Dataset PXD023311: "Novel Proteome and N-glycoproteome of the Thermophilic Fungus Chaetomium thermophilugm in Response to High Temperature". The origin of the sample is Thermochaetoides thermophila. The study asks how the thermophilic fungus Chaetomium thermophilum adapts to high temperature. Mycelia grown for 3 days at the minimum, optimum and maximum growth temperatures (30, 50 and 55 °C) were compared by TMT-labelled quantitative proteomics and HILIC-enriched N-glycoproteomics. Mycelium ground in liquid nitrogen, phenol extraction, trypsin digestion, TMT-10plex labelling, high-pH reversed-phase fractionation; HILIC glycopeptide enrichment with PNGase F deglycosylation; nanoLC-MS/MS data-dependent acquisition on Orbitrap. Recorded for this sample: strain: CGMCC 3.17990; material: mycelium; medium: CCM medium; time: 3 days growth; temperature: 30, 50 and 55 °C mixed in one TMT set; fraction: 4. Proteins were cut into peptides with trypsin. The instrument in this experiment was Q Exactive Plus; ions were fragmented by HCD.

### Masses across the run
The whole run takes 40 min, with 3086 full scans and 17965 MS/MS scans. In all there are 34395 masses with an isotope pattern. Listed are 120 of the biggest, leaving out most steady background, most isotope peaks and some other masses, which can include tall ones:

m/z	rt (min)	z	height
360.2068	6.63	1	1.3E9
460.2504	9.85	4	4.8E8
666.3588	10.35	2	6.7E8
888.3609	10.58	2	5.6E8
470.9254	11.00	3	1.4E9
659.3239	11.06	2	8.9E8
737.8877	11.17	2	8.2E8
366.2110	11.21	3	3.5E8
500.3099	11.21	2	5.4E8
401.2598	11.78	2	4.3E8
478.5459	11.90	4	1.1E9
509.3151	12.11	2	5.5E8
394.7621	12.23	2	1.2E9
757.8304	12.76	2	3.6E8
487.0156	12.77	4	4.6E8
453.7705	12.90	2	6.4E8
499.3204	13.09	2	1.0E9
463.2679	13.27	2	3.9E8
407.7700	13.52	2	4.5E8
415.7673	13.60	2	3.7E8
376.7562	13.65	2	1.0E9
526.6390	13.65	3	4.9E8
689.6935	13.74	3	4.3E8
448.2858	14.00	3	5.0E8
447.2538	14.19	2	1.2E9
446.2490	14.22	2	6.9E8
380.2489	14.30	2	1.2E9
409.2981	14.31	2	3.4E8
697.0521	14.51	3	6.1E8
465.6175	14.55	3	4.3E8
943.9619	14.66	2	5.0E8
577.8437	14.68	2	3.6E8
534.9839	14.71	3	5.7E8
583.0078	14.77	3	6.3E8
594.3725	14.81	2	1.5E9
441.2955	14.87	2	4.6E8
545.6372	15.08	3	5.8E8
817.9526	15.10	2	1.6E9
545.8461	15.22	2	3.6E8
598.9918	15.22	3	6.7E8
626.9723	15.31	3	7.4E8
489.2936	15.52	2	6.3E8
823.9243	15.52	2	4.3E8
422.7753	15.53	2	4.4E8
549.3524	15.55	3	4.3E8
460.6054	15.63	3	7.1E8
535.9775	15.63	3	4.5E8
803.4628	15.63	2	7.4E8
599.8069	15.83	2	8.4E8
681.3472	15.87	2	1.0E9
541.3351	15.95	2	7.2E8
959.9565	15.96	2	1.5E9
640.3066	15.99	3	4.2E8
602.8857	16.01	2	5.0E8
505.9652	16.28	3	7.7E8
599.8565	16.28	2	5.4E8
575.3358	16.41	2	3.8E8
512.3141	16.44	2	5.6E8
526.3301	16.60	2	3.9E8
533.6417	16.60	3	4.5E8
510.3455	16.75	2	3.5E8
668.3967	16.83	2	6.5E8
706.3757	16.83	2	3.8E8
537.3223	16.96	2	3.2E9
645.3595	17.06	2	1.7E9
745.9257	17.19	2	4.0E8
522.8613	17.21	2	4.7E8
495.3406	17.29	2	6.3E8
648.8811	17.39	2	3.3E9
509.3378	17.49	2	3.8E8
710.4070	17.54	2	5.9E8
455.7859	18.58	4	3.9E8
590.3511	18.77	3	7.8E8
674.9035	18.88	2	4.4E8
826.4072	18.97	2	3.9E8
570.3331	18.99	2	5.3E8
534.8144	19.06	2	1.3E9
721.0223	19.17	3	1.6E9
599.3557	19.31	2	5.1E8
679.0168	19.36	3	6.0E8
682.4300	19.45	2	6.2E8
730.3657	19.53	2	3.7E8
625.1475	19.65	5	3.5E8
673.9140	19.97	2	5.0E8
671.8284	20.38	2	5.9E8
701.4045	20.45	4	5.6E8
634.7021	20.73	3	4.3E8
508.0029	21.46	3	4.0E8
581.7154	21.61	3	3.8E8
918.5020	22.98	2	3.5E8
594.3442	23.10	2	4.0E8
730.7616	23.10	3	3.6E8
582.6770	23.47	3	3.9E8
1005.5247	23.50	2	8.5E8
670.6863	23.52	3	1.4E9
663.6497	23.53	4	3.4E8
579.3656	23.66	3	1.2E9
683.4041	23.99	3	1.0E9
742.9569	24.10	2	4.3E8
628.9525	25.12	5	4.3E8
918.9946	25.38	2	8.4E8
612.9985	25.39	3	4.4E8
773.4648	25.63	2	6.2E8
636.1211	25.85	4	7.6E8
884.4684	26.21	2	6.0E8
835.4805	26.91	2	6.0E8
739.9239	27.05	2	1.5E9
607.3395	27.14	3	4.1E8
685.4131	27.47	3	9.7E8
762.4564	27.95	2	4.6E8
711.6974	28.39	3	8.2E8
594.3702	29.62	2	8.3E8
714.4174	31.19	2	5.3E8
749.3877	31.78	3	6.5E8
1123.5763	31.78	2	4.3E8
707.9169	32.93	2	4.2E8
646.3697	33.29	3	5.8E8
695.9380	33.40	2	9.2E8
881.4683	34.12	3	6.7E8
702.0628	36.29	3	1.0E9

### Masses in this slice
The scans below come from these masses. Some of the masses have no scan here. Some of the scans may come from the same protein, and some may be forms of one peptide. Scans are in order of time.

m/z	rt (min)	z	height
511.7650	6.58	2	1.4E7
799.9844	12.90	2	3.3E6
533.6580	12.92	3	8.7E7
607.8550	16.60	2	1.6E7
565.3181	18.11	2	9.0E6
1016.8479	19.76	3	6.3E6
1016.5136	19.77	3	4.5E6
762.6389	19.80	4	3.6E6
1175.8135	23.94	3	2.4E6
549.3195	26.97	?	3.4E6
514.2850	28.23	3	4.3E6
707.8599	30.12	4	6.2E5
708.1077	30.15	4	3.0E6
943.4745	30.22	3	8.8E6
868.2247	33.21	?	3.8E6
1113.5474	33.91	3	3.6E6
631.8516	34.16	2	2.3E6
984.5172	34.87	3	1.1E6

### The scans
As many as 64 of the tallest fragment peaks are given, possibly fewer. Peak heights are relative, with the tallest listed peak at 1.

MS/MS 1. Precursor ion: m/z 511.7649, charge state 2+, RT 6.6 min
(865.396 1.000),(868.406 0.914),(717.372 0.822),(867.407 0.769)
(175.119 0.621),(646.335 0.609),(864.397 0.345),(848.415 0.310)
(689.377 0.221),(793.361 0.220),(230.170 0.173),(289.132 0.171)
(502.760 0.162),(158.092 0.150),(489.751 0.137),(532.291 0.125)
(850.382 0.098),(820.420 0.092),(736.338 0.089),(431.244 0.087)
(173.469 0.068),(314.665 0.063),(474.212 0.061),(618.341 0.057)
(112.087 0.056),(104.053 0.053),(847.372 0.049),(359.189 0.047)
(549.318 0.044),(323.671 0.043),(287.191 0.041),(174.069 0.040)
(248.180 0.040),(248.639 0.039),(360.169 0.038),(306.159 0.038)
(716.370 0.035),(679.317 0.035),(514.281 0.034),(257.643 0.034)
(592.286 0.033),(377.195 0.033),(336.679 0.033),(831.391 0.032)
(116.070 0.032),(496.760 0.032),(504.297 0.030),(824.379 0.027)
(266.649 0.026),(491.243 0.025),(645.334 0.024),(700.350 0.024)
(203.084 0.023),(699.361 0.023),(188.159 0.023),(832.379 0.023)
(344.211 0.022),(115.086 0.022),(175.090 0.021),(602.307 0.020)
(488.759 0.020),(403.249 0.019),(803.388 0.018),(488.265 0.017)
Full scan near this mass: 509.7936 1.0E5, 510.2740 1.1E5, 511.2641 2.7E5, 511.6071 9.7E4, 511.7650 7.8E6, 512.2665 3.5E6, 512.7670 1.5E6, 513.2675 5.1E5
Proposed peptide: [+229.1629]-GGSTNAMR
Estimated probability: 99%
Protein: Uncharacterized protein (CTHT_0054070, G0SBM1, Chaetomium thermophilum)
Interpreted peaks:
(865.396 1.000) "?",(868.406 0.914) "?",(717.372 0.822) "b6",(867.407 0.769) "?"
(175.119 0.621) "y1",(646.335 0.609) "b5",(864.397 0.345) "?",(848.415 0.310) "b7"
(689.377 0.221) "a6",(793.361 0.220) "?",(230.170 0.173) "whole tag",(289.132 0.171) "y2-NH3"
(502.760 0.162) "p-H2O 2+",(158.092 0.150) "y1-NH3",(489.751 0.137) "?",(532.291 0.125) "b4"
(850.382 0.098) "?",(820.420 0.092) "a7",(736.338 0.089) "y7",(431.244 0.087) "b3"
(173.469 0.068) "?",(314.665 0.063) "?",(474.212 0.061) "y4-NH3",(618.341 0.057) "a5"
(112.087 0.056) "R-NH3 immonium",(104.053 0.053) "M immonium",(847.372 0.049) "?",(359.189 0.047) "?"
(549.318 0.044) "?",(323.671 0.043) "?",(287.191 0.041) "b1",(174.069 0.040) "?"
(248.180 0.040) "?",(248.639 0.039) "?",(360.169 0.038) "y3-NH3",(306.159 0.038) "y2"
(716.370 0.035) "?",(679.317 0.035) "y6",(514.281 0.034) "b4-H2O",(257.643 0.034) "?"
(592.286 0.033) "y5",(377.195 0.033) "y3",(336.679 0.033) "?",(831.391 0.032) "b7-NH3"
(116.070 0.032) "?",(496.760 0.032) "?",(504.297 0.030) "a4",(824.379 0.027) "?"
(266.649 0.026) "?",(491.243 0.025) "y4",(645.334 0.024) "?",(700.350 0.024) "b6-NH3"
(203.084 0.023) "internal AM",(699.361 0.023) "b6-H2O",(188.159 0.023) "?",(832.379 0.023) "?"
(344.211 0.022) "b2",(115.086 0.022) "?",(175.090 0.021) "internal AM-CO",(602.307 0.020) "?"
(488.759 0.020) "?",(403.249 0.019) "a3",(803.388 0.018) "?",(488.265 0.017) "?"

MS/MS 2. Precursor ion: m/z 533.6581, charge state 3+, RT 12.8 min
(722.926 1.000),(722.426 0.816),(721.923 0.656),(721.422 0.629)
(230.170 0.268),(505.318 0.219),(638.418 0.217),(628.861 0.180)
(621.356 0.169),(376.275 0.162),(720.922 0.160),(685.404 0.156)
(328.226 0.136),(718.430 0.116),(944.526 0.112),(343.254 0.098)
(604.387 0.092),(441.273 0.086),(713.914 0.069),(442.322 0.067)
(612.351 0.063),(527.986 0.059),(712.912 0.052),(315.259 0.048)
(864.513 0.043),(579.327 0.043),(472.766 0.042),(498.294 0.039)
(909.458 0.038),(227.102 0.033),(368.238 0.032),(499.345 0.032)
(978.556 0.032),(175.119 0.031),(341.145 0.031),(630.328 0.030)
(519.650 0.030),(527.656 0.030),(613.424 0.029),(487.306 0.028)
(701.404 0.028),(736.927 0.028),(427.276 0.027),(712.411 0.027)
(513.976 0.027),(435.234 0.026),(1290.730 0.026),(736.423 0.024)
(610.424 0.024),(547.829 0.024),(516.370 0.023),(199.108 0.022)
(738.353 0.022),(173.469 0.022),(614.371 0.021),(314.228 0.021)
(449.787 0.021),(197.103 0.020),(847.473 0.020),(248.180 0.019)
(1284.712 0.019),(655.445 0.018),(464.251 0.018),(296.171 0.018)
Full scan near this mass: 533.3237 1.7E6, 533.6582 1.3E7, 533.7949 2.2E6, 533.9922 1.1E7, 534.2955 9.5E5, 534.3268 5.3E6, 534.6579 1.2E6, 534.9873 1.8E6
Proposed peptide: [+229.1629]-IVGRPENVEK[+229.1629]
Estimated probability: 99%
Protein: Putative SCP160 protein (CTHT_0044100, G0S906, Chaetomium thermophilum)
Interpreted peaks:
(722.926 1.000) "?",(722.426 0.816) "?",(721.923 0.656) "?",(721.422 0.629) "?"
(230.170 0.268) "whole tag",(505.318 0.219) "y2",(638.418 0.217) "b4-NH3",(628.861 0.180) "y9 2+"
(621.356 0.169) "?",(376.275 0.162) "y1",(720.922 0.160) "?",(685.404 0.156) "?"
(328.226 0.136) "b4 2+",(718.430 0.116) "y4",(944.526 0.112) "y6",(343.254 0.098) "b1"
(604.387 0.092) "y3",(441.273 0.086) "b6 2+",(713.914 0.069) "?",(442.322 0.067) "b2"
(612.351 0.063) "b9 2+",(527.986 0.059) "p-NH3 3+",(712.912 0.052) "?",(315.259 0.048) "a1"
(864.513 0.043) "b6-NH3",(579.327 0.043) "y8 2+",(472.766 0.042) "y6 2+",(498.294 0.039) "b7 2+"
(909.458 0.038) "?",(227.102 0.033) "?",(368.238 0.032) "b5-NH3 2+",(499.345 0.032) "b3"
(978.556 0.032) "b7-NH3",(175.119 0.031) "?",(341.145 0.031) "internal PEN",(630.328 0.030) "?"
(519.650 0.030) "?",(527.656 0.030) "p-H2O 3+",(613.424 0.029) "?",(487.306 0.028) "y2-H2O"
(701.404 0.028) "y4-NH3",(736.927 0.028) "?",(427.276 0.027) "?",(712.411 0.027) "?"
(513.976 0.027) "?",(435.234 0.026) "?",(1290.730 0.026) "?",(736.423 0.024) "?"
(610.424 0.024) "?",(547.829 0.024) "b8 2+",(516.370 0.023) "?",(199.108 0.022) "?"
(738.353 0.022) "?",(173.469 0.022) "?",(614.371 0.021) "?",(314.228 0.021) "?"
(449.787 0.021) "?",(197.103 0.020) "?",(847.473 0.020) "y5",(248.180 0.019) "?"
(1284.712 0.019) "?",(655.445 0.018) "b4",(464.251 0.018) "y6-NH3 2+",(296.171 0.018) "?"

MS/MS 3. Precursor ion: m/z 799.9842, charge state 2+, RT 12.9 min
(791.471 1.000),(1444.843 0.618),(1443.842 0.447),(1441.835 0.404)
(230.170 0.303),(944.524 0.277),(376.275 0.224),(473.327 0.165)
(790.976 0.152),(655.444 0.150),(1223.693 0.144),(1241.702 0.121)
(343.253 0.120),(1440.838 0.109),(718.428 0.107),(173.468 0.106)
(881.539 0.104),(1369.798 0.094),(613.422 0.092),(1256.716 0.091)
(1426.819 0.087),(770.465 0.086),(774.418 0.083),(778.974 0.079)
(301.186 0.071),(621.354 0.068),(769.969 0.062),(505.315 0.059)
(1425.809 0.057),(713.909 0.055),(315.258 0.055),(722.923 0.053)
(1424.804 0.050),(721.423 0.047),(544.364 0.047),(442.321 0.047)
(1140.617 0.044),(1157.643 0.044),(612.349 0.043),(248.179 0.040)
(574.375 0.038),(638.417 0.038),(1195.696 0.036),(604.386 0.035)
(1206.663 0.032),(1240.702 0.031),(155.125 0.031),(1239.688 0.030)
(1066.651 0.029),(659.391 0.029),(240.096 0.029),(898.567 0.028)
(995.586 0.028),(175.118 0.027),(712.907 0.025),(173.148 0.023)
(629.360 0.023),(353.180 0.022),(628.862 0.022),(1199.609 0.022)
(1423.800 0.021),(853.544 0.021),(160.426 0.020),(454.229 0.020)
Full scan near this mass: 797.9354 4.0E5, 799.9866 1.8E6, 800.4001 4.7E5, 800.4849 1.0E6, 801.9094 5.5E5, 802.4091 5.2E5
The same neutral mass as scan 2, in a different charge state and at about the same time. The peaks in common include that scan's b4, b9 2+, y1, y2, y3, y4, y6 and y9 2+.
Proposed peptide: [+229.1629]-IVGRPENVEK[+229.1629]
Estimated probability: 99%
Protein: Putative SCP160 protein (CTHT_0044100, G0S906, Chaetomium thermophilum)
Interpreted peaks:
(791.471 1.000) "p-NH3 2+",(1444.843 0.618) "?",(1443.842 0.447) "?",(1441.835 0.404) "?"
(230.170 0.303) "whole tag",(944.524 0.277) "y6",(376.275 0.224) "y1",(473.327 0.165) "?"
(790.976 0.152) "p-H2O 2+",(655.444 0.150) "b4",(1223.693 0.144) "b9",(1241.702 0.121) "?"
(343.253 0.120) "b1",(1440.838 0.109) "?",(718.428 0.107) "y4",(173.468 0.106) "?"
(881.539 0.104) "b6",(1369.798 0.094) "?",(613.422 0.092) "?",(1256.716 0.091) "y9"
(1426.819 0.087) "?",(770.465 0.086) "?",(774.418 0.083) "?",(778.974 0.079) "?"
(301.186 0.071) "?",(621.354 0.068) "?",(769.969 0.062) "?",(505.315 0.059) "y2"
(1425.809 0.057) "?",(713.909 0.055) "?",(315.258 0.055) "a1",(722.923 0.053) "?"
(1424.804 0.050) "?",(721.423 0.047) "?",(544.364 0.047) "?",(442.321 0.047) "b2"
(1140.617 0.044) "y8-NH3",(1157.643 0.044) "y8",(612.349 0.043) "b9 2+",(248.179 0.040) "?"
(574.375 0.038) "?",(638.417 0.038) "b4-NH3",(1195.696 0.036) "a9",(604.386 0.035) "y3"
(1206.663 0.032) "b9-NH3",(1240.702 0.031) "y9-NH3 isotope",(155.125 0.031) "?",(1239.688 0.030) "y9-NH3"
(1066.651 0.029) "?",(659.391 0.029) "?",(240.096 0.029) "?",(898.567 0.028) "?"
(995.586 0.028) "b7",(175.118 0.027) "?",(712.907 0.025) "?",(173.148 0.023) "?"
(629.360 0.023) "y9 2+ isotope",(353.180 0.022) "?",(628.862 0.022) "y9 2+",(1199.609 0.022) "?"
(1423.800 0.021) "?",(853.544 0.021) "a6",(160.426 0.020) "?",(454.229 0.020) "?"

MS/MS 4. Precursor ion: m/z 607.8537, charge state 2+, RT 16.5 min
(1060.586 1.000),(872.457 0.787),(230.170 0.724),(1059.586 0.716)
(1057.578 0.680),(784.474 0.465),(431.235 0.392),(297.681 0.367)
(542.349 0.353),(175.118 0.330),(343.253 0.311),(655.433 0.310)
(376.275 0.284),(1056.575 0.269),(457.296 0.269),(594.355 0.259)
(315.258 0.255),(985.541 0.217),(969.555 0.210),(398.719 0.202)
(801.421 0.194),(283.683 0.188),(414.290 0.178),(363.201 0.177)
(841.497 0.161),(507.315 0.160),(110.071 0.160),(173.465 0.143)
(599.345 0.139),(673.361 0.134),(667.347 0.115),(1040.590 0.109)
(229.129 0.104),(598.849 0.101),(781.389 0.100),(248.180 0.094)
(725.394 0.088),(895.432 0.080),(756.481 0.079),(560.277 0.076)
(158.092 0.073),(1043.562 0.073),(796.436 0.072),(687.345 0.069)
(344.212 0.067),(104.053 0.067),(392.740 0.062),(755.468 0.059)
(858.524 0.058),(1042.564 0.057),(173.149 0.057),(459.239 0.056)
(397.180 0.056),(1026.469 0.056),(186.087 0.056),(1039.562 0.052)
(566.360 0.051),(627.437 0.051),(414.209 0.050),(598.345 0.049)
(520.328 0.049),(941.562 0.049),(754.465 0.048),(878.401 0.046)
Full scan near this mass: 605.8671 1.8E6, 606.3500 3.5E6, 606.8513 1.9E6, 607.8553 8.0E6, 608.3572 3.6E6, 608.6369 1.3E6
Proposed peptide: [+229.1629]-IAQLEGQAR
Estimated probability: 99%
Protein: Striatin N-terminal domain-containing protein (CTHT_0007560, G0RYQ9, Chaetomium thermophilum)
Interpreted peaks:
(1060.586 1.000) "?",(872.457 0.787) "y8",(230.170 0.724) "whole tag",(1059.586 0.716) "?"
(1057.578 0.680) "?",(784.474 0.465) "b5",(431.235 0.392) "y4",(297.681 0.367) "?"
(542.349 0.353) "b3",(175.118 0.330) "y1",(343.253 0.311) "b1",(655.433 0.310) "b4"
(376.275 0.284) "?",(1056.575 0.269) "?",(457.296 0.269) "?",(594.355 0.259) "?"
(315.258 0.255) "a1",(985.541 0.217) "?",(969.555 0.210) "b7",(398.719 0.202) "?"
(801.421 0.194) "y7",(283.683 0.188) "?",(414.290 0.178) "b2",(363.201 0.177) "?"
(841.497 0.161) "b6",(507.315 0.160) "?",(110.071 0.160) "?",(173.465 0.143) "?"
(599.345 0.139) "p-NH3 2+",(673.361 0.134) "y6",(667.347 0.115) "?",(1040.590 0.109) "b8"
(229.129 0.104) "y2-NH3",(598.849 0.101) "p-H2O 2+",(781.389 0.100) "?",(248.180 0.094) "?"
(725.394 0.088) "?",(895.432 0.080) "?",(756.481 0.079) "a5",(560.277 0.076) "y5"
(158.092 0.073) "y1-NH3",(1043.562 0.073) "?",(796.436 0.072) "?",(687.345 0.069) "?"
(344.212 0.067) "?",(104.053 0.067) "?",(392.740 0.062) "?",(755.468 0.059) "?"
(858.524 0.058) "?",(1042.564 0.057) "?",(173.149 0.057) "?",(459.239 0.056) "?"
(397.180 0.056) "?",(1026.469 0.056) "?",(186.087 0.056) "?",(1039.562 0.052) "?"
(566.360 0.051) "?",(627.437 0.051) "a4",(414.209 0.050) "y4-NH3",(598.345 0.049) "?"
(520.328 0.049) "?",(941.562 0.049) "a7",(754.465 0.048) "?",(878.401 0.046) "?"

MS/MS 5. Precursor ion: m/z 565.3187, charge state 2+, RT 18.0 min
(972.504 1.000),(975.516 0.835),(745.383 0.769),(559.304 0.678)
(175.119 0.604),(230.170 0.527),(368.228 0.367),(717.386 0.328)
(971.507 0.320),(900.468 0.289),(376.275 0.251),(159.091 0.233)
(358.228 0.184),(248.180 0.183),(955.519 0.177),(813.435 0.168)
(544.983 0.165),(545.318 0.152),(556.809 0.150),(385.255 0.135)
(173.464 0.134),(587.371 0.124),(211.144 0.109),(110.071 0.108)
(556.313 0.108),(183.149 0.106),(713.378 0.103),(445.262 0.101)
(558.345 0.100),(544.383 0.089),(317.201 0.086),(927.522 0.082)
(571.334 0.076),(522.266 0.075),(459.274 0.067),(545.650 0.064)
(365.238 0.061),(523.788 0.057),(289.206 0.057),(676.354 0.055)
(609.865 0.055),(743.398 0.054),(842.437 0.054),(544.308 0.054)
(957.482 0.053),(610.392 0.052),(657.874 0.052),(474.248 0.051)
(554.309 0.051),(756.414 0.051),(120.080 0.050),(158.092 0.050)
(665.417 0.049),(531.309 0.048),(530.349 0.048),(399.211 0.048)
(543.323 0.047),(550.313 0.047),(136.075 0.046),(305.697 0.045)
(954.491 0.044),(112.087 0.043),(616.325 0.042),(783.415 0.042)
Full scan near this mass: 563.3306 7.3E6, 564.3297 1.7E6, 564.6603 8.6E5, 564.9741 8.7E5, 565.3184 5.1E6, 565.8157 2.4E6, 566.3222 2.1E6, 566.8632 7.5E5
Proposed peptide: [+229.1629]-SGANWPIR
Estimated probability: 99%
Protein: Uncharacterized protein (CTHT_0054070, G0SBM1, Chaetomium thermophilum)
Interpreted peaks:
(972.504 1.000) "?",(975.516 0.835) "?",(745.383 0.769) "b5",(559.304 0.678) "b4"
(175.119 0.604) "y1",(230.170 0.527) "whole tag",(368.228 0.367) "y3-NH3",(717.386 0.328) "a5"
(971.507 0.320) "?",(900.468 0.289) "?",(376.275 0.251) "?",(159.091 0.233) "W immonium"
(358.228 0.184) "?",(248.180 0.183) "?",(955.519 0.177) "b7",(813.435 0.168) "y7"
(544.983 0.165) "?",(545.318 0.152) "?",(556.809 0.150) "p-NH3 2+",(385.255 0.135) "y3"
(173.464 0.134) "?",(587.371 0.124) "?",(211.144 0.109) "?",(110.071 0.108) "?"
(556.313 0.108) "p-H2O 2+",(183.149 0.106) "?",(713.378 0.103) "?",(445.262 0.101) "b3"
(558.345 0.100) "?",(544.383 0.089) "?",(317.201 0.086) "b1",(927.522 0.082) "a7"
(571.334 0.076) "y4",(522.266 0.075) "?",(459.274 0.067) "?",(545.650 0.064) "?"
(365.238 0.061) "?",(523.788 0.057) "?",(289.206 0.057) "a1",(676.354 0.055) "?"
(609.865 0.055) "?",(743.398 0.054) "?",(842.437 0.054) "b6",(544.308 0.054) "?"
(957.482 0.053) "?",(610.392 0.052) "?",(657.874 0.052) "?",(474.248 0.051) "?"
(554.309 0.051) "y4-NH3",(756.414 0.051) "y6",(120.080 0.050) "?",(158.092 0.050) "y1-NH3"
(665.417 0.049) "?",(531.309 0.048) "a4",(530.349 0.048) "?",(399.211 0.048) "?"
(543.323 0.047) "?",(550.313 0.047) "?",(136.075 0.046) "?",(305.697 0.045) "?"
(954.491 0.044) "?",(112.087 0.043) "R-NH3 immonium",(616.325 0.042) "?",(783.415 0.042) "?"

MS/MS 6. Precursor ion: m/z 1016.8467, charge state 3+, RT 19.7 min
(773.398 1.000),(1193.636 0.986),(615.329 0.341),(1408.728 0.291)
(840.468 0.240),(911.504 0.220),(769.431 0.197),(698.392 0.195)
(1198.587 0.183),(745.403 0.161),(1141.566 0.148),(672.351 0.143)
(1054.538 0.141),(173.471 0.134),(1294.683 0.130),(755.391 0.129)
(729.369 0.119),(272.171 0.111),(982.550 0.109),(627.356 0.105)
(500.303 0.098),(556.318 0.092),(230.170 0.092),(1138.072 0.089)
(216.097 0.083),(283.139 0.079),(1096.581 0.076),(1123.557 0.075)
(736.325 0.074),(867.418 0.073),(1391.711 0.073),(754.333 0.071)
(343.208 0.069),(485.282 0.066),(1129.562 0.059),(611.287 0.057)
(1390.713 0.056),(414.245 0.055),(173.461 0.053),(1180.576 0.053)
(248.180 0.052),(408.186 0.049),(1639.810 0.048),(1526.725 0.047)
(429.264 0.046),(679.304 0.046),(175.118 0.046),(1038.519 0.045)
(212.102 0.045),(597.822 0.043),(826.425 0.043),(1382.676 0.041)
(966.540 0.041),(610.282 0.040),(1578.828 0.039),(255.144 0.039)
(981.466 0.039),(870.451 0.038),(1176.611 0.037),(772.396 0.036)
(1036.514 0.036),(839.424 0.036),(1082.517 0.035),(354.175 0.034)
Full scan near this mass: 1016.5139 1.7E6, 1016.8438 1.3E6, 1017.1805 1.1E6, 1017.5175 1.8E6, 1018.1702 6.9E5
Proposed peptide: [+229.1629]-AGAAN[+0.9840]GTPPSSGPSSGINTPNAAAAAAAAAAPR picked at isotope +1
Estimated probability: 90%
Protein: Putative SCP160 protein (CTHT_0044100, G0S906, Chaetomium thermophilum)
Interpreted peaks:
(773.398 1.000) "b7",(1193.636 0.986) "y14",(615.329 0.341) "b5",(1408.728 0.291) "y16"
(840.468 0.240) "y10",(911.504 0.220) "y11",(769.431 0.197) "y9",(698.392 0.195) "y8"
(1198.587 0.183) "b12",(745.403 0.161) "a7",(1141.566 0.148) "b11",(672.351 0.143) "b6"
(1054.538 0.141) "b10",(173.471 0.134) "?",(1294.683 0.130) "y15",(755.391 0.129) "b7-H2O"
(729.369 0.119) "?",(272.171 0.111) "y2",(982.550 0.109) "?",(627.356 0.105) "y7"
(500.303 0.098) "b4",(556.318 0.092) "y6",(230.170 0.092) "whole tag",(1138.072 0.089) "y26 2+"
(216.097 0.083) "internal NT",(283.139 0.079) "internal PNA",(1096.581 0.076) "y13",(1123.557 0.075) "b11-H2O"
(736.325 0.074) "?",(867.418 0.073) "?",(1391.711 0.073) "y16-NH3",(754.333 0.071) "?"
(343.208 0.069) "y3",(485.282 0.066) "y5",(1129.562 0.059) "y26-NH3 2+",(611.287 0.057) "?"
(1390.713 0.056) "y16-H2O",(414.245 0.055) "y4",(173.461 0.053) "?",(1180.576 0.053) "b12-H2O"
(248.180 0.052) "?",(408.186 0.049) "?",(1639.810 0.048) "b17",(1526.725 0.047) "b16"
(429.264 0.046) "b3",(679.304 0.046) "?",(175.118 0.046) "y1",(1038.519 0.045) "?"
(212.102 0.045) "internal PN",(597.822 0.043) "?",(826.425 0.043) "?",(1382.676 0.041) "b14"
(966.540 0.041) "?",(610.282 0.040) "?",(1578.828 0.039) "y18",(255.144 0.039) "y2-NH3"
(981.466 0.039) "?",(870.451 0.038) "b8",(1176.611 0.037) "y14-NH3",(772.396 0.036) "?"
(1036.514 0.036) "b10-H2O",(839.424 0.036) "?",(1082.517 0.035) "?",(354.175 0.034) "internal PNAA"

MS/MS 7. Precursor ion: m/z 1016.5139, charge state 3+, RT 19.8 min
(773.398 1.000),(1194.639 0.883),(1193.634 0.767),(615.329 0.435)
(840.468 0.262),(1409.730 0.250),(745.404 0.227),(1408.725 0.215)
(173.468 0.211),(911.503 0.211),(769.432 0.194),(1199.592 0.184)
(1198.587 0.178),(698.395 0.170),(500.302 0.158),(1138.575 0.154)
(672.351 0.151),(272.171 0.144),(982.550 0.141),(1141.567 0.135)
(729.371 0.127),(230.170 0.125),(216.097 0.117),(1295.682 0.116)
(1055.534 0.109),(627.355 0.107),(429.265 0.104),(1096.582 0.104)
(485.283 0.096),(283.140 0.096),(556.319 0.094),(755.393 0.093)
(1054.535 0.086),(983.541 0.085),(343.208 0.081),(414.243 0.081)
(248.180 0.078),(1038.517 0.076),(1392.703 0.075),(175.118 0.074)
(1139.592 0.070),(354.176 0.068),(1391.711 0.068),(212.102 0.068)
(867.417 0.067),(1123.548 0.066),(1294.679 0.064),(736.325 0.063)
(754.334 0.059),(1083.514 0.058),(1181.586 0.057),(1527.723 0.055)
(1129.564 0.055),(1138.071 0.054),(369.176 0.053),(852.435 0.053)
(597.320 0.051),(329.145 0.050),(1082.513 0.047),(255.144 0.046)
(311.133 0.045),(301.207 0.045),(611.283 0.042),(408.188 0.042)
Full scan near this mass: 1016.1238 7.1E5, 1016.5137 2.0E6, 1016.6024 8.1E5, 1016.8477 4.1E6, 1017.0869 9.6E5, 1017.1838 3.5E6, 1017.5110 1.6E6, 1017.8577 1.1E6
Proposed peptide: [+229.1629]-AGAAN[+0.9840]GTPPSSGPSSGINTPNAAAAAAAAAAPR
Estimated probability: 99%
Protein: Putative SCP160 protein (CTHT_0044100, G0S906, Chaetomium thermophilum)
Interpreted peaks:
(773.398 1.000) "b7",(1194.639 0.883) "y14 isotope",(1193.634 0.767) "y14",(615.329 0.435) "b5"
(840.468 0.262) "y10",(1409.730 0.250) "y16 isotope",(745.404 0.227) "a7",(1408.725 0.215) "y16"
(173.468 0.211) "?",(911.503 0.211) "y11",(769.432 0.194) "y9",(1199.592 0.184) "b12 isotope"
(1198.587 0.178) "b12",(698.395 0.170) "y8",(500.302 0.158) "b4",(1138.575 0.154) "?"
(672.351 0.151) "b6",(272.171 0.144) "y2",(982.550 0.141) "?",(1141.567 0.135) "b11"
(729.371 0.127) "?",(230.170 0.125) "whole tag",(216.097 0.117) "internal NT",(1295.682 0.116) "?"
(1055.534 0.109) "b10 isotope",(627.355 0.107) "y7",(429.265 0.104) "b3",(1096.582 0.104) "y13"
(485.283 0.096) "y5",(283.140 0.096) "internal PNA",(556.319 0.094) "y6",(755.393 0.093) "b7-H2O"
(1054.535 0.086) "b10",(983.541 0.085) "?",(343.208 0.081) "y3",(414.243 0.081) "y4"
(248.180 0.078) "?",(1038.517 0.076) "?",(1392.703 0.075) "y16-NH3 isotope",(175.118 0.074) "y1"
(1139.592 0.070) "?",(354.176 0.068) "internal PNAA",(1391.711 0.068) "y16-NH3",(212.102 0.068) "internal PN"
(867.417 0.067) "?",(1123.548 0.066) "b11-H2O",(1294.679 0.064) "y15",(736.325 0.063) "?"
(754.334 0.059) "?",(1083.514 0.058) "?",(1181.586 0.057) "?",(1527.723 0.055) "?"
(1129.564 0.055) "y26-NH3 2+",(1138.071 0.054) "y26 2+",(369.176 0.053) "internal PPSS",(852.435 0.053) "b8-H2O"
(597.320 0.051) "y14 2+",(329.145 0.050) "internal PSSG",(1082.513 0.047) "?",(255.144 0.046) "y2-NH3"
(311.133 0.045) "?",(301.207 0.045) "b1",(611.283 0.042) "?",(408.188 0.042) "?"

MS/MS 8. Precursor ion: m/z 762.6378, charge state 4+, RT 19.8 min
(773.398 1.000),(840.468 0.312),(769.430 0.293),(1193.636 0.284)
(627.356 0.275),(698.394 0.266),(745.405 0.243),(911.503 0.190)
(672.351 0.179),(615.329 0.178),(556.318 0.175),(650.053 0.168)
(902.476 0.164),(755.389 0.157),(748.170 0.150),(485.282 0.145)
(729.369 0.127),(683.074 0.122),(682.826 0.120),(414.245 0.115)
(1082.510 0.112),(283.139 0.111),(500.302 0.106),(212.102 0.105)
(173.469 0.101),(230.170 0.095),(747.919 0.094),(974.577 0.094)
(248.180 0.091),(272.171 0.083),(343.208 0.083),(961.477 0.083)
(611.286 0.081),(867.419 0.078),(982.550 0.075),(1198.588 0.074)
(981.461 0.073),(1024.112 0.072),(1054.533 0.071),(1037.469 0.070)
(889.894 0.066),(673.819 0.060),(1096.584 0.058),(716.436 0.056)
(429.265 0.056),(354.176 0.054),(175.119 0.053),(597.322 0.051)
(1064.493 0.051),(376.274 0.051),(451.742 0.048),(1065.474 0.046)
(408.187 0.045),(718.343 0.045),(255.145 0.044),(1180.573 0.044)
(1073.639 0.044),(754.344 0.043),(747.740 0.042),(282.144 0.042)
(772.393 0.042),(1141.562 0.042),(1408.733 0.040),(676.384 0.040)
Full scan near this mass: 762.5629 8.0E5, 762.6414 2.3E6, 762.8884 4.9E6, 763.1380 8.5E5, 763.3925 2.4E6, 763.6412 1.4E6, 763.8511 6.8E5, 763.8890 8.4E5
Same neutral mass as scan 7, at another charge and at about the same time. Recurring here: that scan's y8, y9, y10, y11, y13, y14, y14 2+ and y16.
Proposed peptide: [+229.1629]-AGAAN[+0.9840]GTPPSSGPSSGINTPNAAAAAAAAAAPR
Estimated probability: 99%
Protein: Putative SCP160 protein (CTHT_0044100, G0S906, Chaetomium thermophilum)
Interpreted peaks:
(773.398 1.000) "b7",(840.468 0.312) "y10",(769.430 0.293) "y9",(1193.636 0.284) "y14"
(627.356 0.275) "y7",(698.394 0.266) "y8",(745.405 0.243) "a7",(911.503 0.190) "y11"
(672.351 0.179) "b6",(615.329 0.178) "b5",(556.318 0.175) "y6",(650.053 0.168) "?"
(902.476 0.164) "?",(755.389 0.157) "b7-H2O",(748.170 0.150) "?",(485.282 0.145) "y5"
(729.369 0.127) "?",(683.074 0.122) "?",(682.826 0.120) "?",(414.245 0.115) "y4"
(1082.510 0.112) "?",(283.139 0.111) "internal PNA",(500.302 0.106) "b4",(212.102 0.105) "internal PN"
(173.469 0.101) "?",(230.170 0.095) "whole tag",(747.919 0.094) "?",(974.577 0.094) "?"
(248.180 0.091) "?",(272.171 0.083) "y2",(343.208 0.083) "y3",(961.477 0.083) "?"
(611.286 0.081) "?",(867.419 0.078) "?",(982.550 0.075) "?",(1198.588 0.074) "b12"
(981.461 0.073) "?",(1024.112 0.072) "?",(1054.533 0.071) "b10",(1037.469 0.070) "?"
(889.894 0.066) "?",(673.819 0.060) "?",(1096.584 0.058) "y13",(716.436 0.056) "?"
(429.265 0.056) "b3",(354.176 0.054) "internal PNAA",(175.119 0.053) "y1",(597.322 0.051) "y14 2+"
(1064.493 0.051) "?",(376.274 0.051) "?",(451.742 0.048) "?",(1065.474 0.046) "?"
(408.187 0.045) "?",(718.343 0.045) "?",(255.145 0.044) "y2-NH3",(1180.573 0.044) "b12-H2O"
(1073.639 0.044) "?",(754.344 0.043) "?",(747.740 0.042) "?",(282.144 0.042) "internal PPS"
(772.393 0.042) "?",(1141.562 0.042) "b11",(1408.733 0.040) "y16",(676.384 0.040) "?"

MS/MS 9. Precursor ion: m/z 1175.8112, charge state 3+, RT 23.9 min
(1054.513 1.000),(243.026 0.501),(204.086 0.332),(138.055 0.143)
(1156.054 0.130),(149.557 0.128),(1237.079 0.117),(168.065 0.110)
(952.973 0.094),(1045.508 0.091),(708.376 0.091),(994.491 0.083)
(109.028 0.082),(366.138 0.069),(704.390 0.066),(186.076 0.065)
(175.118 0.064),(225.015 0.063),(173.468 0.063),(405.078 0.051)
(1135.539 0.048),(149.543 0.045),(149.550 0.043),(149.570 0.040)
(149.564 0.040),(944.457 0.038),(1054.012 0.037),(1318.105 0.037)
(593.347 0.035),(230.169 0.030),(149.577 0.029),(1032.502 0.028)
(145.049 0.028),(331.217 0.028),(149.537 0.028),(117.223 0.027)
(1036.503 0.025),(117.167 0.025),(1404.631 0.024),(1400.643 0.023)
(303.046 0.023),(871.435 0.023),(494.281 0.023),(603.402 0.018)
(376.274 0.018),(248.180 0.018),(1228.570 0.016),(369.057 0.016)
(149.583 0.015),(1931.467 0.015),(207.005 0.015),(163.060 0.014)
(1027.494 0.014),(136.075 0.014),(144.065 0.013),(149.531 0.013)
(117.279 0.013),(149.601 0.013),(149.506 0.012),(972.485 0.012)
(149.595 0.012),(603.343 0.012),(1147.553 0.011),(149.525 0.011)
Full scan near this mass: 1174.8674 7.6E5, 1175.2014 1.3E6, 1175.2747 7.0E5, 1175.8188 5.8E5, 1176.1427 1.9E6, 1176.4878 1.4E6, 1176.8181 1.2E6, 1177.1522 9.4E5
Proposed peptide: unassigned

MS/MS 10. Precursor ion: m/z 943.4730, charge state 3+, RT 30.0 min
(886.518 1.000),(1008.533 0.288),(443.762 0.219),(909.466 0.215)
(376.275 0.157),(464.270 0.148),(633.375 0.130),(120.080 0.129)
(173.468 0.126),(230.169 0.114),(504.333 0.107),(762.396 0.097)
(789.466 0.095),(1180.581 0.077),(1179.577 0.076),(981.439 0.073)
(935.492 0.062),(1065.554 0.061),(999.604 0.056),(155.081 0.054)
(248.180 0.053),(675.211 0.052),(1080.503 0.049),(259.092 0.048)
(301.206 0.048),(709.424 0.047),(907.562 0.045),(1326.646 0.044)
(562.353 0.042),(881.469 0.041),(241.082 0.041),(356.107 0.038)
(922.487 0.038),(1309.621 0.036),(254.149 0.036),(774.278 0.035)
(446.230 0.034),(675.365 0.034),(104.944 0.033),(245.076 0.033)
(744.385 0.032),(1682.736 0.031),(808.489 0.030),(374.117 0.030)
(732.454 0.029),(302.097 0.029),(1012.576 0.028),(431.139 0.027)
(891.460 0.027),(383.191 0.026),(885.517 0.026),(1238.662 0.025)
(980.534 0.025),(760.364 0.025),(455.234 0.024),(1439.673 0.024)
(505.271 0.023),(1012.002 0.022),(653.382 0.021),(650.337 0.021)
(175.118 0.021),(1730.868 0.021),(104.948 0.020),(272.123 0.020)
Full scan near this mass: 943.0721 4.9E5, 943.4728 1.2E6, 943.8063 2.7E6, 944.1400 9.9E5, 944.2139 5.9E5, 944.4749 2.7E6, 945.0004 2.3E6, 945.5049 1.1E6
Proposed peptide: [+229.1629]-AYPNSFVGDEEEDFIPGVEQK[+229.1629]
Estimated probability: 99%
Protein: Glycogen [starch] synthase (CTHT_0028430, G0S7Q3, Chaetomium thermophilum)
Interpreted peaks:
(886.518 1.000) "y6",(1008.533 0.288) "b7",(443.762 0.219) "y6 2+",(909.466 0.215) "b6"
(376.275 0.157) "y1",(464.270 0.148) "b2",(633.375 0.130) "y3",(120.080 0.129) "F immonium"
(173.468 0.126) "?",(230.169 0.114) "whole tag",(504.333 0.107) "y2",(762.396 0.097) "b5"
(789.466 0.095) "y5",(1180.581 0.077) "b9",(1179.577 0.076) "?",(981.439 0.073) "?"
(935.492 0.062) "?",(1065.554 0.061) "b8",(999.604 0.056) "y7",(155.081 0.054) "internal PG"
(248.180 0.053) "?",(675.211 0.052) "?",(1080.503 0.049) "?",(259.092 0.048) "internal EE"
(301.206 0.048) "b1",(709.424 0.047) "?",(907.562 0.045) "?",(1326.646 0.044) "?"
(562.353 0.042) "?",(881.469 0.041) "a6",(241.082 0.041) "internal EE-H2O",(356.107 0.038) "internal DEE-H2O"
(922.487 0.038) "?",(1309.621 0.036) "b10",(254.149 0.036) "internal PGV",(774.278 0.035) "?"
(446.230 0.034) "?",(675.365 0.034) "b4",(104.944 0.033) "?",(245.076 0.033) "internal DE"
(744.385 0.032) "b5-H2O",(1682.736 0.031) "b13",(808.489 0.030) "?",(374.117 0.030) "internal DEE"
(732.454 0.029) "?",(302.097 0.029) "internal GDE",(1012.576 0.028) "?",(431.139 0.027) "internal GDEE"
(891.460 0.027) "b6-H2O",(383.191 0.026) "internal PGVE",(885.517 0.026) "?",(1238.662 0.025) "?"
(980.534 0.025) "a7",(760.364 0.025) "?",(455.234 0.024) "?",(1439.673 0.024) "?"
(505.271 0.023) "?",(1012.002 0.022) "?",(653.382 0.021) "?",(650.337 0.021) "?"
(175.118 0.021) "?",(1730.868 0.021) "?",(104.948 0.020) "?",(272.123 0.020) "internal VGD"

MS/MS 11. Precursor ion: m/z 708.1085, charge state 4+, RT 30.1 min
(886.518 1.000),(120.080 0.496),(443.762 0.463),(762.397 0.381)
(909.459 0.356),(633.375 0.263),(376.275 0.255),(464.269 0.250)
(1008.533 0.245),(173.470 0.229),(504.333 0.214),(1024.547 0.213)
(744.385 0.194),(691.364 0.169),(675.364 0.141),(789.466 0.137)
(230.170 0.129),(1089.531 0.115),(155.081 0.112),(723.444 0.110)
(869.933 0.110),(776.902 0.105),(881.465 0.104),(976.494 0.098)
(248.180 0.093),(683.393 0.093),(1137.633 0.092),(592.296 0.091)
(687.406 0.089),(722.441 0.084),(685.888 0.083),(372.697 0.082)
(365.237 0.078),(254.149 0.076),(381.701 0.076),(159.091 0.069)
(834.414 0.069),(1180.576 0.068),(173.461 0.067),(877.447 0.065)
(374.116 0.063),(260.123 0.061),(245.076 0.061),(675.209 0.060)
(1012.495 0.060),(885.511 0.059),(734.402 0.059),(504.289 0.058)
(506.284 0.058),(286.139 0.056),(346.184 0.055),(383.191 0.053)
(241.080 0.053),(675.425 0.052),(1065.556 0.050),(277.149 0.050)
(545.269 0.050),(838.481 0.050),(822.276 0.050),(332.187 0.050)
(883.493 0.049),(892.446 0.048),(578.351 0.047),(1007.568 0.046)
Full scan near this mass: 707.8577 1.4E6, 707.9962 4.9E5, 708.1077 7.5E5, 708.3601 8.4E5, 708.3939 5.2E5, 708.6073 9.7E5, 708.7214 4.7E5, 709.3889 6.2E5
Proposed peptide: [+229.1629]-AYPNSFVGDEEEDFIPGVEQK[+229.1629] picked at isotope +1
Estimated probability: 99%
Protein: Glycogen [starch] synthase (CTHT_0028430, G0S7Q3, Chaetomium thermophilum)
Interpreted peaks:
(886.518 1.000) "y6",(120.080 0.496) "F immonium",(443.762 0.463) "y6 2+",(762.397 0.381) "b5"
(909.459 0.356) "b6",(633.375 0.263) "y3",(376.275 0.255) "y1",(464.269 0.250) "b2"
(1008.533 0.245) "b7",(173.470 0.229) "?",(504.333 0.214) "y2",(1024.547 0.213) "?"
(744.385 0.194) "b5-H2O",(691.364 0.169) "?",(675.364 0.141) "b4",(789.466 0.137) "y5"
(230.170 0.129) "whole tag",(1089.531 0.115) "?",(155.081 0.112) "internal PG",(723.444 0.110) "?"
(869.933 0.110) "?",(776.902 0.105) "?",(881.465 0.104) "a6",(976.494 0.098) "?"
(248.180 0.093) "?",(683.393 0.093) "?",(1137.633 0.092) "?",(592.296 0.091) "?"
(687.406 0.089) "?",(722.441 0.084) "?",(685.888 0.083) "?",(372.697 0.082) "?"
(365.237 0.078) "?",(254.149 0.076) "internal PGV",(381.701 0.076) "?",(159.091 0.069) "?"
(834.414 0.069) "?",(1180.576 0.068) "b9",(173.461 0.067) "?",(877.447 0.065) "?"
(374.116 0.063) "internal DEE",(260.123 0.061) "?",(245.076 0.061) "internal DE",(675.209 0.060) "?"
(1012.495 0.060) "?",(885.511 0.059) "?",(734.402 0.059) "a5",(504.289 0.058) "?"
(506.284 0.058) "?",(286.139 0.056) "internal GVE",(346.184 0.055) "?",(383.191 0.053) "internal PGVE"
(241.080 0.053) "?",(675.425 0.052) "?",(1065.556 0.050) "b8",(277.149 0.050) "?"
(545.269 0.050) "internal PNSFV",(838.481 0.050) "?",(822.276 0.050) "?",(332.187 0.050) "?"
(883.493 0.049) "?",(892.446 0.048) "?",(578.351 0.047) "?",(1007.568 0.046) "?"

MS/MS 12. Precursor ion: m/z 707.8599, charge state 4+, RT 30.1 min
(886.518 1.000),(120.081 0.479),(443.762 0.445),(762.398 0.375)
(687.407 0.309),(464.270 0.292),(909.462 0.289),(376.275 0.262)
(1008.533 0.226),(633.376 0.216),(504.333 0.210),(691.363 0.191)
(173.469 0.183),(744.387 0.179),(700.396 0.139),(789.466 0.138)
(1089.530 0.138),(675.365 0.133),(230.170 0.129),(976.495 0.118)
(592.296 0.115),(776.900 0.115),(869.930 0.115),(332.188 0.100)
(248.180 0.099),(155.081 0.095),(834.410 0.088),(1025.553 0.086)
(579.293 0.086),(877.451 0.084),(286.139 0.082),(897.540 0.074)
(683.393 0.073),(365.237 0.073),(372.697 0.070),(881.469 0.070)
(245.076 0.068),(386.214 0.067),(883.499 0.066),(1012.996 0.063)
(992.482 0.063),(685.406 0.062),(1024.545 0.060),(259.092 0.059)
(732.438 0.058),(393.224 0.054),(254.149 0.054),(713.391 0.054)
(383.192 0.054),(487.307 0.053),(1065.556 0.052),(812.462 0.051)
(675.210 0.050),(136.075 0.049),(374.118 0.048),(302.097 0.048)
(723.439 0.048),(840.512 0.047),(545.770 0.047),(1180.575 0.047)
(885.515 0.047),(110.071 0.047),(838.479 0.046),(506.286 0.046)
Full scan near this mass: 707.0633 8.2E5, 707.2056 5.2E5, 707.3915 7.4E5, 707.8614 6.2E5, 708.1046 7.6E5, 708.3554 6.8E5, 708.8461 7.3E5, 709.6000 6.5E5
Same neutral mass as scan 10, at another charge and at about the same time. The peaks in common include that scan's b8, b9, y1, y2, y3, y5, y6 and y6 2+.
Proposed peptide: [+229.1629]-AYPNSFVGDEEEDFIPGVEQK[+229.1629]
Estimated probability: 90%
Protein: Glycogen [starch] synthase (CTHT_0028430, G0S7Q3, Chaetomium thermophilum)
Interpreted peaks:
(886.518 1.000) "y6",(120.081 0.479) "F immonium",(443.762 0.445) "y6 2+",(762.398 0.375) "b5"
(687.407 0.309) "?",(464.270 0.292) "b2",(909.462 0.289) "b6",(376.275 0.262) "y1"
(1008.533 0.226) "b7",(633.376 0.216) "y3",(504.333 0.210) "y2",(691.363 0.191) "?"
(173.469 0.183) "?",(744.387 0.179) "b5-H2O",(700.396 0.139) "?",(789.466 0.138) "y5"
(1089.530 0.138) "?",(675.365 0.133) "b4",(230.170 0.129) "whole tag",(976.495 0.118) "?"
(592.296 0.115) "?",(776.900 0.115) "?",(869.930 0.115) "?",(332.188 0.100) "?"
(248.180 0.099) "?",(155.081 0.095) "internal PG",(834.410 0.088) "?",(1025.553 0.086) "?"
(579.293 0.086) "?",(877.451 0.084) "?",(286.139 0.082) "internal GVE",(897.540 0.074) "?"
(683.393 0.073) "?",(365.237 0.073) "?",(372.697 0.070) "?",(881.469 0.070) "a6"
(245.076 0.068) "internal DE",(386.214 0.067) "?",(883.499 0.066) "?",(1012.996 0.063) "?"
(992.482 0.063) "?",(685.406 0.062) "?",(1024.545 0.060) "?",(259.092 0.059) "internal EE"
(732.438 0.058) "y4",(393.224 0.054) "?",(254.149 0.054) "internal PGV",(713.391 0.054) "?"
(383.192 0.054) "internal PGVE",(487.307 0.053) "y2-NH3",(1065.556 0.052) "b8",(812.462 0.051) "?"
(675.210 0.050) "?",(136.075 0.049) "Y immonium",(374.118 0.048) "internal DEE",(302.097 0.048) "internal GDE"
(723.439 0.048) "?",(840.512 0.047) "?",(545.770 0.047) "?",(1180.575 0.047) "b9"
(885.515 0.047) "?",(110.071 0.047) "?",(838.479 0.046) "?",(506.286 0.046) "?"

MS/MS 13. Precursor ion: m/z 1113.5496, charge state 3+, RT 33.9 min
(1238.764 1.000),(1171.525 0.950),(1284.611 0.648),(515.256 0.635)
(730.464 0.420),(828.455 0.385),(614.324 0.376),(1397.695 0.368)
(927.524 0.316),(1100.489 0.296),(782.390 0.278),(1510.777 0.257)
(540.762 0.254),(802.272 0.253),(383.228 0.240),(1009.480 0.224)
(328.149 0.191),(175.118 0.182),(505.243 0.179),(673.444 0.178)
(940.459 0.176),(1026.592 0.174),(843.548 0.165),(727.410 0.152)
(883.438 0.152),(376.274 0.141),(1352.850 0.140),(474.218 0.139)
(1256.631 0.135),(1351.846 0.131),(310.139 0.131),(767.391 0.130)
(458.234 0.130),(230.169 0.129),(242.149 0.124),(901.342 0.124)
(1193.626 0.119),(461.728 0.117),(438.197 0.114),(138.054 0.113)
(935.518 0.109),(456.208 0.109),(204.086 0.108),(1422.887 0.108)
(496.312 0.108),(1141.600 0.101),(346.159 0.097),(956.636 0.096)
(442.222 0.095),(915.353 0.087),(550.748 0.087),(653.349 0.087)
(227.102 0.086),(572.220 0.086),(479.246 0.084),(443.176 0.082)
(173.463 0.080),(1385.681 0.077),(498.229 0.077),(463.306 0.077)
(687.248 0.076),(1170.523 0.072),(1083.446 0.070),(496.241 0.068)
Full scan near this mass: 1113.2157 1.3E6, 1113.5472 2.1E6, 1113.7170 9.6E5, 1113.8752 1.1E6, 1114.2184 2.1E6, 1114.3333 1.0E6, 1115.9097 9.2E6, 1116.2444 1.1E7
Proposed peptide: [+229.1629]-FFEETGC[+57.0215]AIILPTDEEDDVVTIVGPADR picked at isotope +1
Estimated probability: 99%
Protein: Putative SCP160 protein (CTHT_0044100, G0S906, Chaetomium thermophilum)
Interpreted peaks:
(1238.764 1.000) "?",(1171.525 0.950) "b8",(1284.611 0.648) "b9",(515.256 0.635) "y5"
(730.464 0.420) "?",(828.455 0.385) "y8",(614.324 0.376) "y6",(1397.695 0.368) "b10"
(927.524 0.316) "y9",(1100.489 0.296) "b7",(782.390 0.278) "b4",(1510.777 0.257) "b11"
(540.762 0.254) "?",(802.272 0.253) "?",(383.228 0.240) "?",(1009.480 0.224) "?"
(328.149 0.191) "?",(175.118 0.182) "y1",(505.243 0.179) "?",(673.444 0.178) "?"
(940.459 0.176) "b6",(1026.592 0.174) "y10",(843.548 0.165) "?",(727.410 0.152) "y7"
(883.438 0.152) "b5",(376.274 0.141) "?",(1352.850 0.140) "?",(474.218 0.139) "?"
(1256.631 0.135) "?",(1351.846 0.131) "?",(310.139 0.131) "?",(767.391 0.130) "?"
(458.234 0.130) "y4",(230.169 0.129) "whole tag",(242.149 0.124) "?",(901.342 0.124) "?"
(1193.626 0.119) "?",(461.728 0.117) "?",(438.197 0.114) "?",(138.054 0.113) "?"
(935.518 0.109) "?",(456.208 0.109) "?",(204.086 0.108) "?",(1422.887 0.108) "?"
(496.312 0.108) "a2",(1141.600 0.101) "?",(346.159 0.097) "?",(956.636 0.096) "?"
(442.222 0.095) "?",(915.353 0.087) "?",(550.748 0.087) "?",(653.349 0.087) "b3"
(227.102 0.086) "?",(572.220 0.086) "internal PTDEE",(479.246 0.084) "?",(443.176 0.082) "internal PTDE"
(173.463 0.080) "?",(1385.681 0.077) "y13",(498.229 0.077) "y5-NH3",(463.306 0.077) "?"
(687.248 0.076) "internal PTDEED",(1170.523 0.072) "?",(1083.446 0.070) "?",(496.241 0.068) "?"

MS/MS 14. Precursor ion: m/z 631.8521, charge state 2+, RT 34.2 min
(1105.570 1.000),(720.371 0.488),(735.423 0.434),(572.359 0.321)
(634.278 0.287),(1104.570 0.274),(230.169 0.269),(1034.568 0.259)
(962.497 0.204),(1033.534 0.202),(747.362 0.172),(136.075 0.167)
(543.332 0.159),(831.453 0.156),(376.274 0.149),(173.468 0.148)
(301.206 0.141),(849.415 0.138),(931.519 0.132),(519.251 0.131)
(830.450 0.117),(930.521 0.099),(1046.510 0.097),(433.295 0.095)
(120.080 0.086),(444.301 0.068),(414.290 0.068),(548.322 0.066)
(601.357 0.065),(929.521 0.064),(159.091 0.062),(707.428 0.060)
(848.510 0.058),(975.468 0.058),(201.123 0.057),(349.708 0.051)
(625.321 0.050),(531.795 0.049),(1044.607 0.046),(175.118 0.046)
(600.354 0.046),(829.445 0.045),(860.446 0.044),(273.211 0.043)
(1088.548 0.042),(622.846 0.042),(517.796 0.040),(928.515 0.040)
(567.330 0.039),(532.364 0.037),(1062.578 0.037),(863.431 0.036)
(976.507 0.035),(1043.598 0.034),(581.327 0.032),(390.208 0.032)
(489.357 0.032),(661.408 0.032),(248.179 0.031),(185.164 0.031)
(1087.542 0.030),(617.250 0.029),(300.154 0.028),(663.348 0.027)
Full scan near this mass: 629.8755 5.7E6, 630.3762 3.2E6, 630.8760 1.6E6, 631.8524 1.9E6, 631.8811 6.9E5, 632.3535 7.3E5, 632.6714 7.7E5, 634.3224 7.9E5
Proposed peptide: unassigned

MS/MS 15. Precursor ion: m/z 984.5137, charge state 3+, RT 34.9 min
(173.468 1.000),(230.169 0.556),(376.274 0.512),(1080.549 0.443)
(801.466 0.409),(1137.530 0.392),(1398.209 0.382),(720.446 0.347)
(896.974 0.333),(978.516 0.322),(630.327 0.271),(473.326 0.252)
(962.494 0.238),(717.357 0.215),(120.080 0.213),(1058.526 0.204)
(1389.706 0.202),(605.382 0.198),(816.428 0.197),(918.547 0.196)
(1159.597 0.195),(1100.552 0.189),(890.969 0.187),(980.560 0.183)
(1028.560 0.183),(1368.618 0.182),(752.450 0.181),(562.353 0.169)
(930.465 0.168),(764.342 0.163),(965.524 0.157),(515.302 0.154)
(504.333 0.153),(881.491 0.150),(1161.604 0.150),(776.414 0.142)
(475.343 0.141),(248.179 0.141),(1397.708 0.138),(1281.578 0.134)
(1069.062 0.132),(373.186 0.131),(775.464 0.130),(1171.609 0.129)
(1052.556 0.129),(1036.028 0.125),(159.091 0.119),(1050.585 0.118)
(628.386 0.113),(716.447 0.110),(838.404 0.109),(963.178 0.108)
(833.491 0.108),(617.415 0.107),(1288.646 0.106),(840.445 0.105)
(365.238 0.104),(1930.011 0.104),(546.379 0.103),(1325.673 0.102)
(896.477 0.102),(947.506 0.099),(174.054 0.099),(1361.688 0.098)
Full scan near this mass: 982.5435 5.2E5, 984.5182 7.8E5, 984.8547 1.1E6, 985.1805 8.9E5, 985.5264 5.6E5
Proposed peptide: TK[+229.1629]GVEDSVNQLTQYMFEFTQK[+229.1629]
Estimated probability: 90%
Protein: Glycogen [starch] synthase (CTHT_0028430, G0S7Q3, Chaetomium thermophilum)
Interpreted peaks:
(173.468 1.000) "?",(230.169 0.556) "whole tag",(376.274 0.512) "y1",(1080.549 0.443) "?"
(801.466 0.409) "?",(1137.530 0.392) "?",(1398.209 0.382) "?",(720.446 0.347) "?"
(896.974 0.333) "b14 2+",(978.516 0.322) "p-H2O 3+",(630.327 0.271) "?",(473.326 0.252) "?"
(962.494 0.238) "b15 2+",(717.357 0.215) "y9-NH3 2+",(120.080 0.213) "F immonium",(1058.526 0.204) "?"
(1389.706 0.202) "?",(605.382 0.198) "y3",(816.428 0.197) "?",(918.547 0.196) "?"
(1159.597 0.195) "b9",(1100.552 0.189) "b17 2+",(890.969 0.187) "?",(980.560 0.183) "?"
(1028.560 0.183) "y6",(1368.618 0.182) "?",(752.450 0.181) "y4",(562.353 0.169) "?"
(930.465 0.168) "?",(764.342 0.163) "?",(965.524 0.157) "?",(515.302 0.154) "?"
(504.333 0.153) "y2",(881.491 0.150) "y5",(1161.604 0.150) "?",(776.414 0.142) "?"
(475.343 0.141) "?",(248.179 0.141) "?",(1397.708 0.138) "?",(1281.578 0.134) "?"
(1069.062 0.132) "?",(373.186 0.131) "?",(775.464 0.130) "?",(1171.609 0.129) "?"
(1052.556 0.129) "?",(1036.028 0.125) "b16 2+",(159.091 0.119) "?",(1050.585 0.118) "?"
(628.386 0.113) "?",(716.447 0.110) "?",(838.404 0.109) "?",(963.178 0.108) "?"
(833.491 0.108) "?",(617.415 0.107) "?",(1288.646 0.106) "b20 2+",(840.445 0.105) "?"
(365.238 0.104) "?",(1930.011 0.104) "?",(546.379 0.103) "?",(1325.673 0.102) "?"
(896.477 0.102) "?",(947.506 0.099) "?",(174.054 0.099) "?",(1361.688 0.098) "?"

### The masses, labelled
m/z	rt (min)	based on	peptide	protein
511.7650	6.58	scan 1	[+229.1629]-GGSTNAMR	Uncharacterized protein (G0SBM1)
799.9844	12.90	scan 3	[+229.1629]-IVGRPENVEK[+229.1629]	Putative SCP160 protein (G0S906)
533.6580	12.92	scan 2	[+229.1629]-IVGRPENVEK[+229.1629]	Putative SCP160 protein (G0S906)
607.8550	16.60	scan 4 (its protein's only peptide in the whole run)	[+229.1629]-IAQLEGQAR	Striatin N-terminal domain-containing protein (G0RYQ9) (rests on one peptide)
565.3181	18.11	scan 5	[+229.1629]-SGANWPIR	Uncharacterized protein (G0SBM1)
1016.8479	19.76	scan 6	[+229.1629]-AGAAN[+0.9840]GTPPSSGPSSGINTPNAAAAAAAAAAPR picked at isotope +1	Putative SCP160 protein (G0S906)
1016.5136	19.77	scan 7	[+229.1629]-AGAAN[+0.9840]GTPPSSGPSSGINTPNAAAAAAAAAAPR	Putative SCP160 protein (G0S906)
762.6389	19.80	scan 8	[+229.1629]-AGAAN[+0.9840]GTPPSSGPSSGINTPNAAAAAAAAAAPR	Putative SCP160 protein (G0S906)
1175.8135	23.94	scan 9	no label	-
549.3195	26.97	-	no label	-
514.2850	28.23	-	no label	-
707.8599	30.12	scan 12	[+229.1629]-AYPNSFVGDEEEDFIPGVEQK[+229.1629]	Glycogen [starch] synthase (G0S7Q3)
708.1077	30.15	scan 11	[+229.1629]-AYPNSFVGDEEEDFIPGVEQK[+229.1629] picked at isotope +1	Glycogen [starch] synthase (G0S7Q3)
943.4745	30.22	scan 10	[+229.1629]-AYPNSFVGDEEEDFIPGVEQK[+229.1629]	Glycogen [starch] synthase (G0S7Q3)
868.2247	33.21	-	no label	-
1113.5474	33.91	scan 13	[+229.1629]-FFEETGC[+57.0215]AIILPTDEEDDVVTIVGPADR picked at isotope +1	Putative SCP160 protein (G0S906)
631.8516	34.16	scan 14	no label	-
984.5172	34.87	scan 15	TK[+229.1629]GVEDSVNQLTQYMFEFTQK[+229.1629]	Glycogen [starch] synthase (G0S7Q3)

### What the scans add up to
- Scans 1 and 5: 2 peptides of Uncharacterized protein (CTHT_0054070, G0SBM1, Chaetomium thermophilum). These scans cover residues 137-144 and 176-183 of its 582 residues.
- Scans 2, 3, 6, 7, 8 and 13: 3 peptides of Putative SCP160 protein (CTHT_0044100, G0S906, Chaetomium thermophilum). These scans cover residues 95-127, 408-435 and 1062-1071 of its 1279 residues.
- Scans 10, 11, 12 and 15: 2 peptides of Glycogen [starch] synthase (CTHT_0028430, G0S7Q3, Chaetomium thermophilum). These scans cover residues 551-571 and 610-630 of its 705 residues.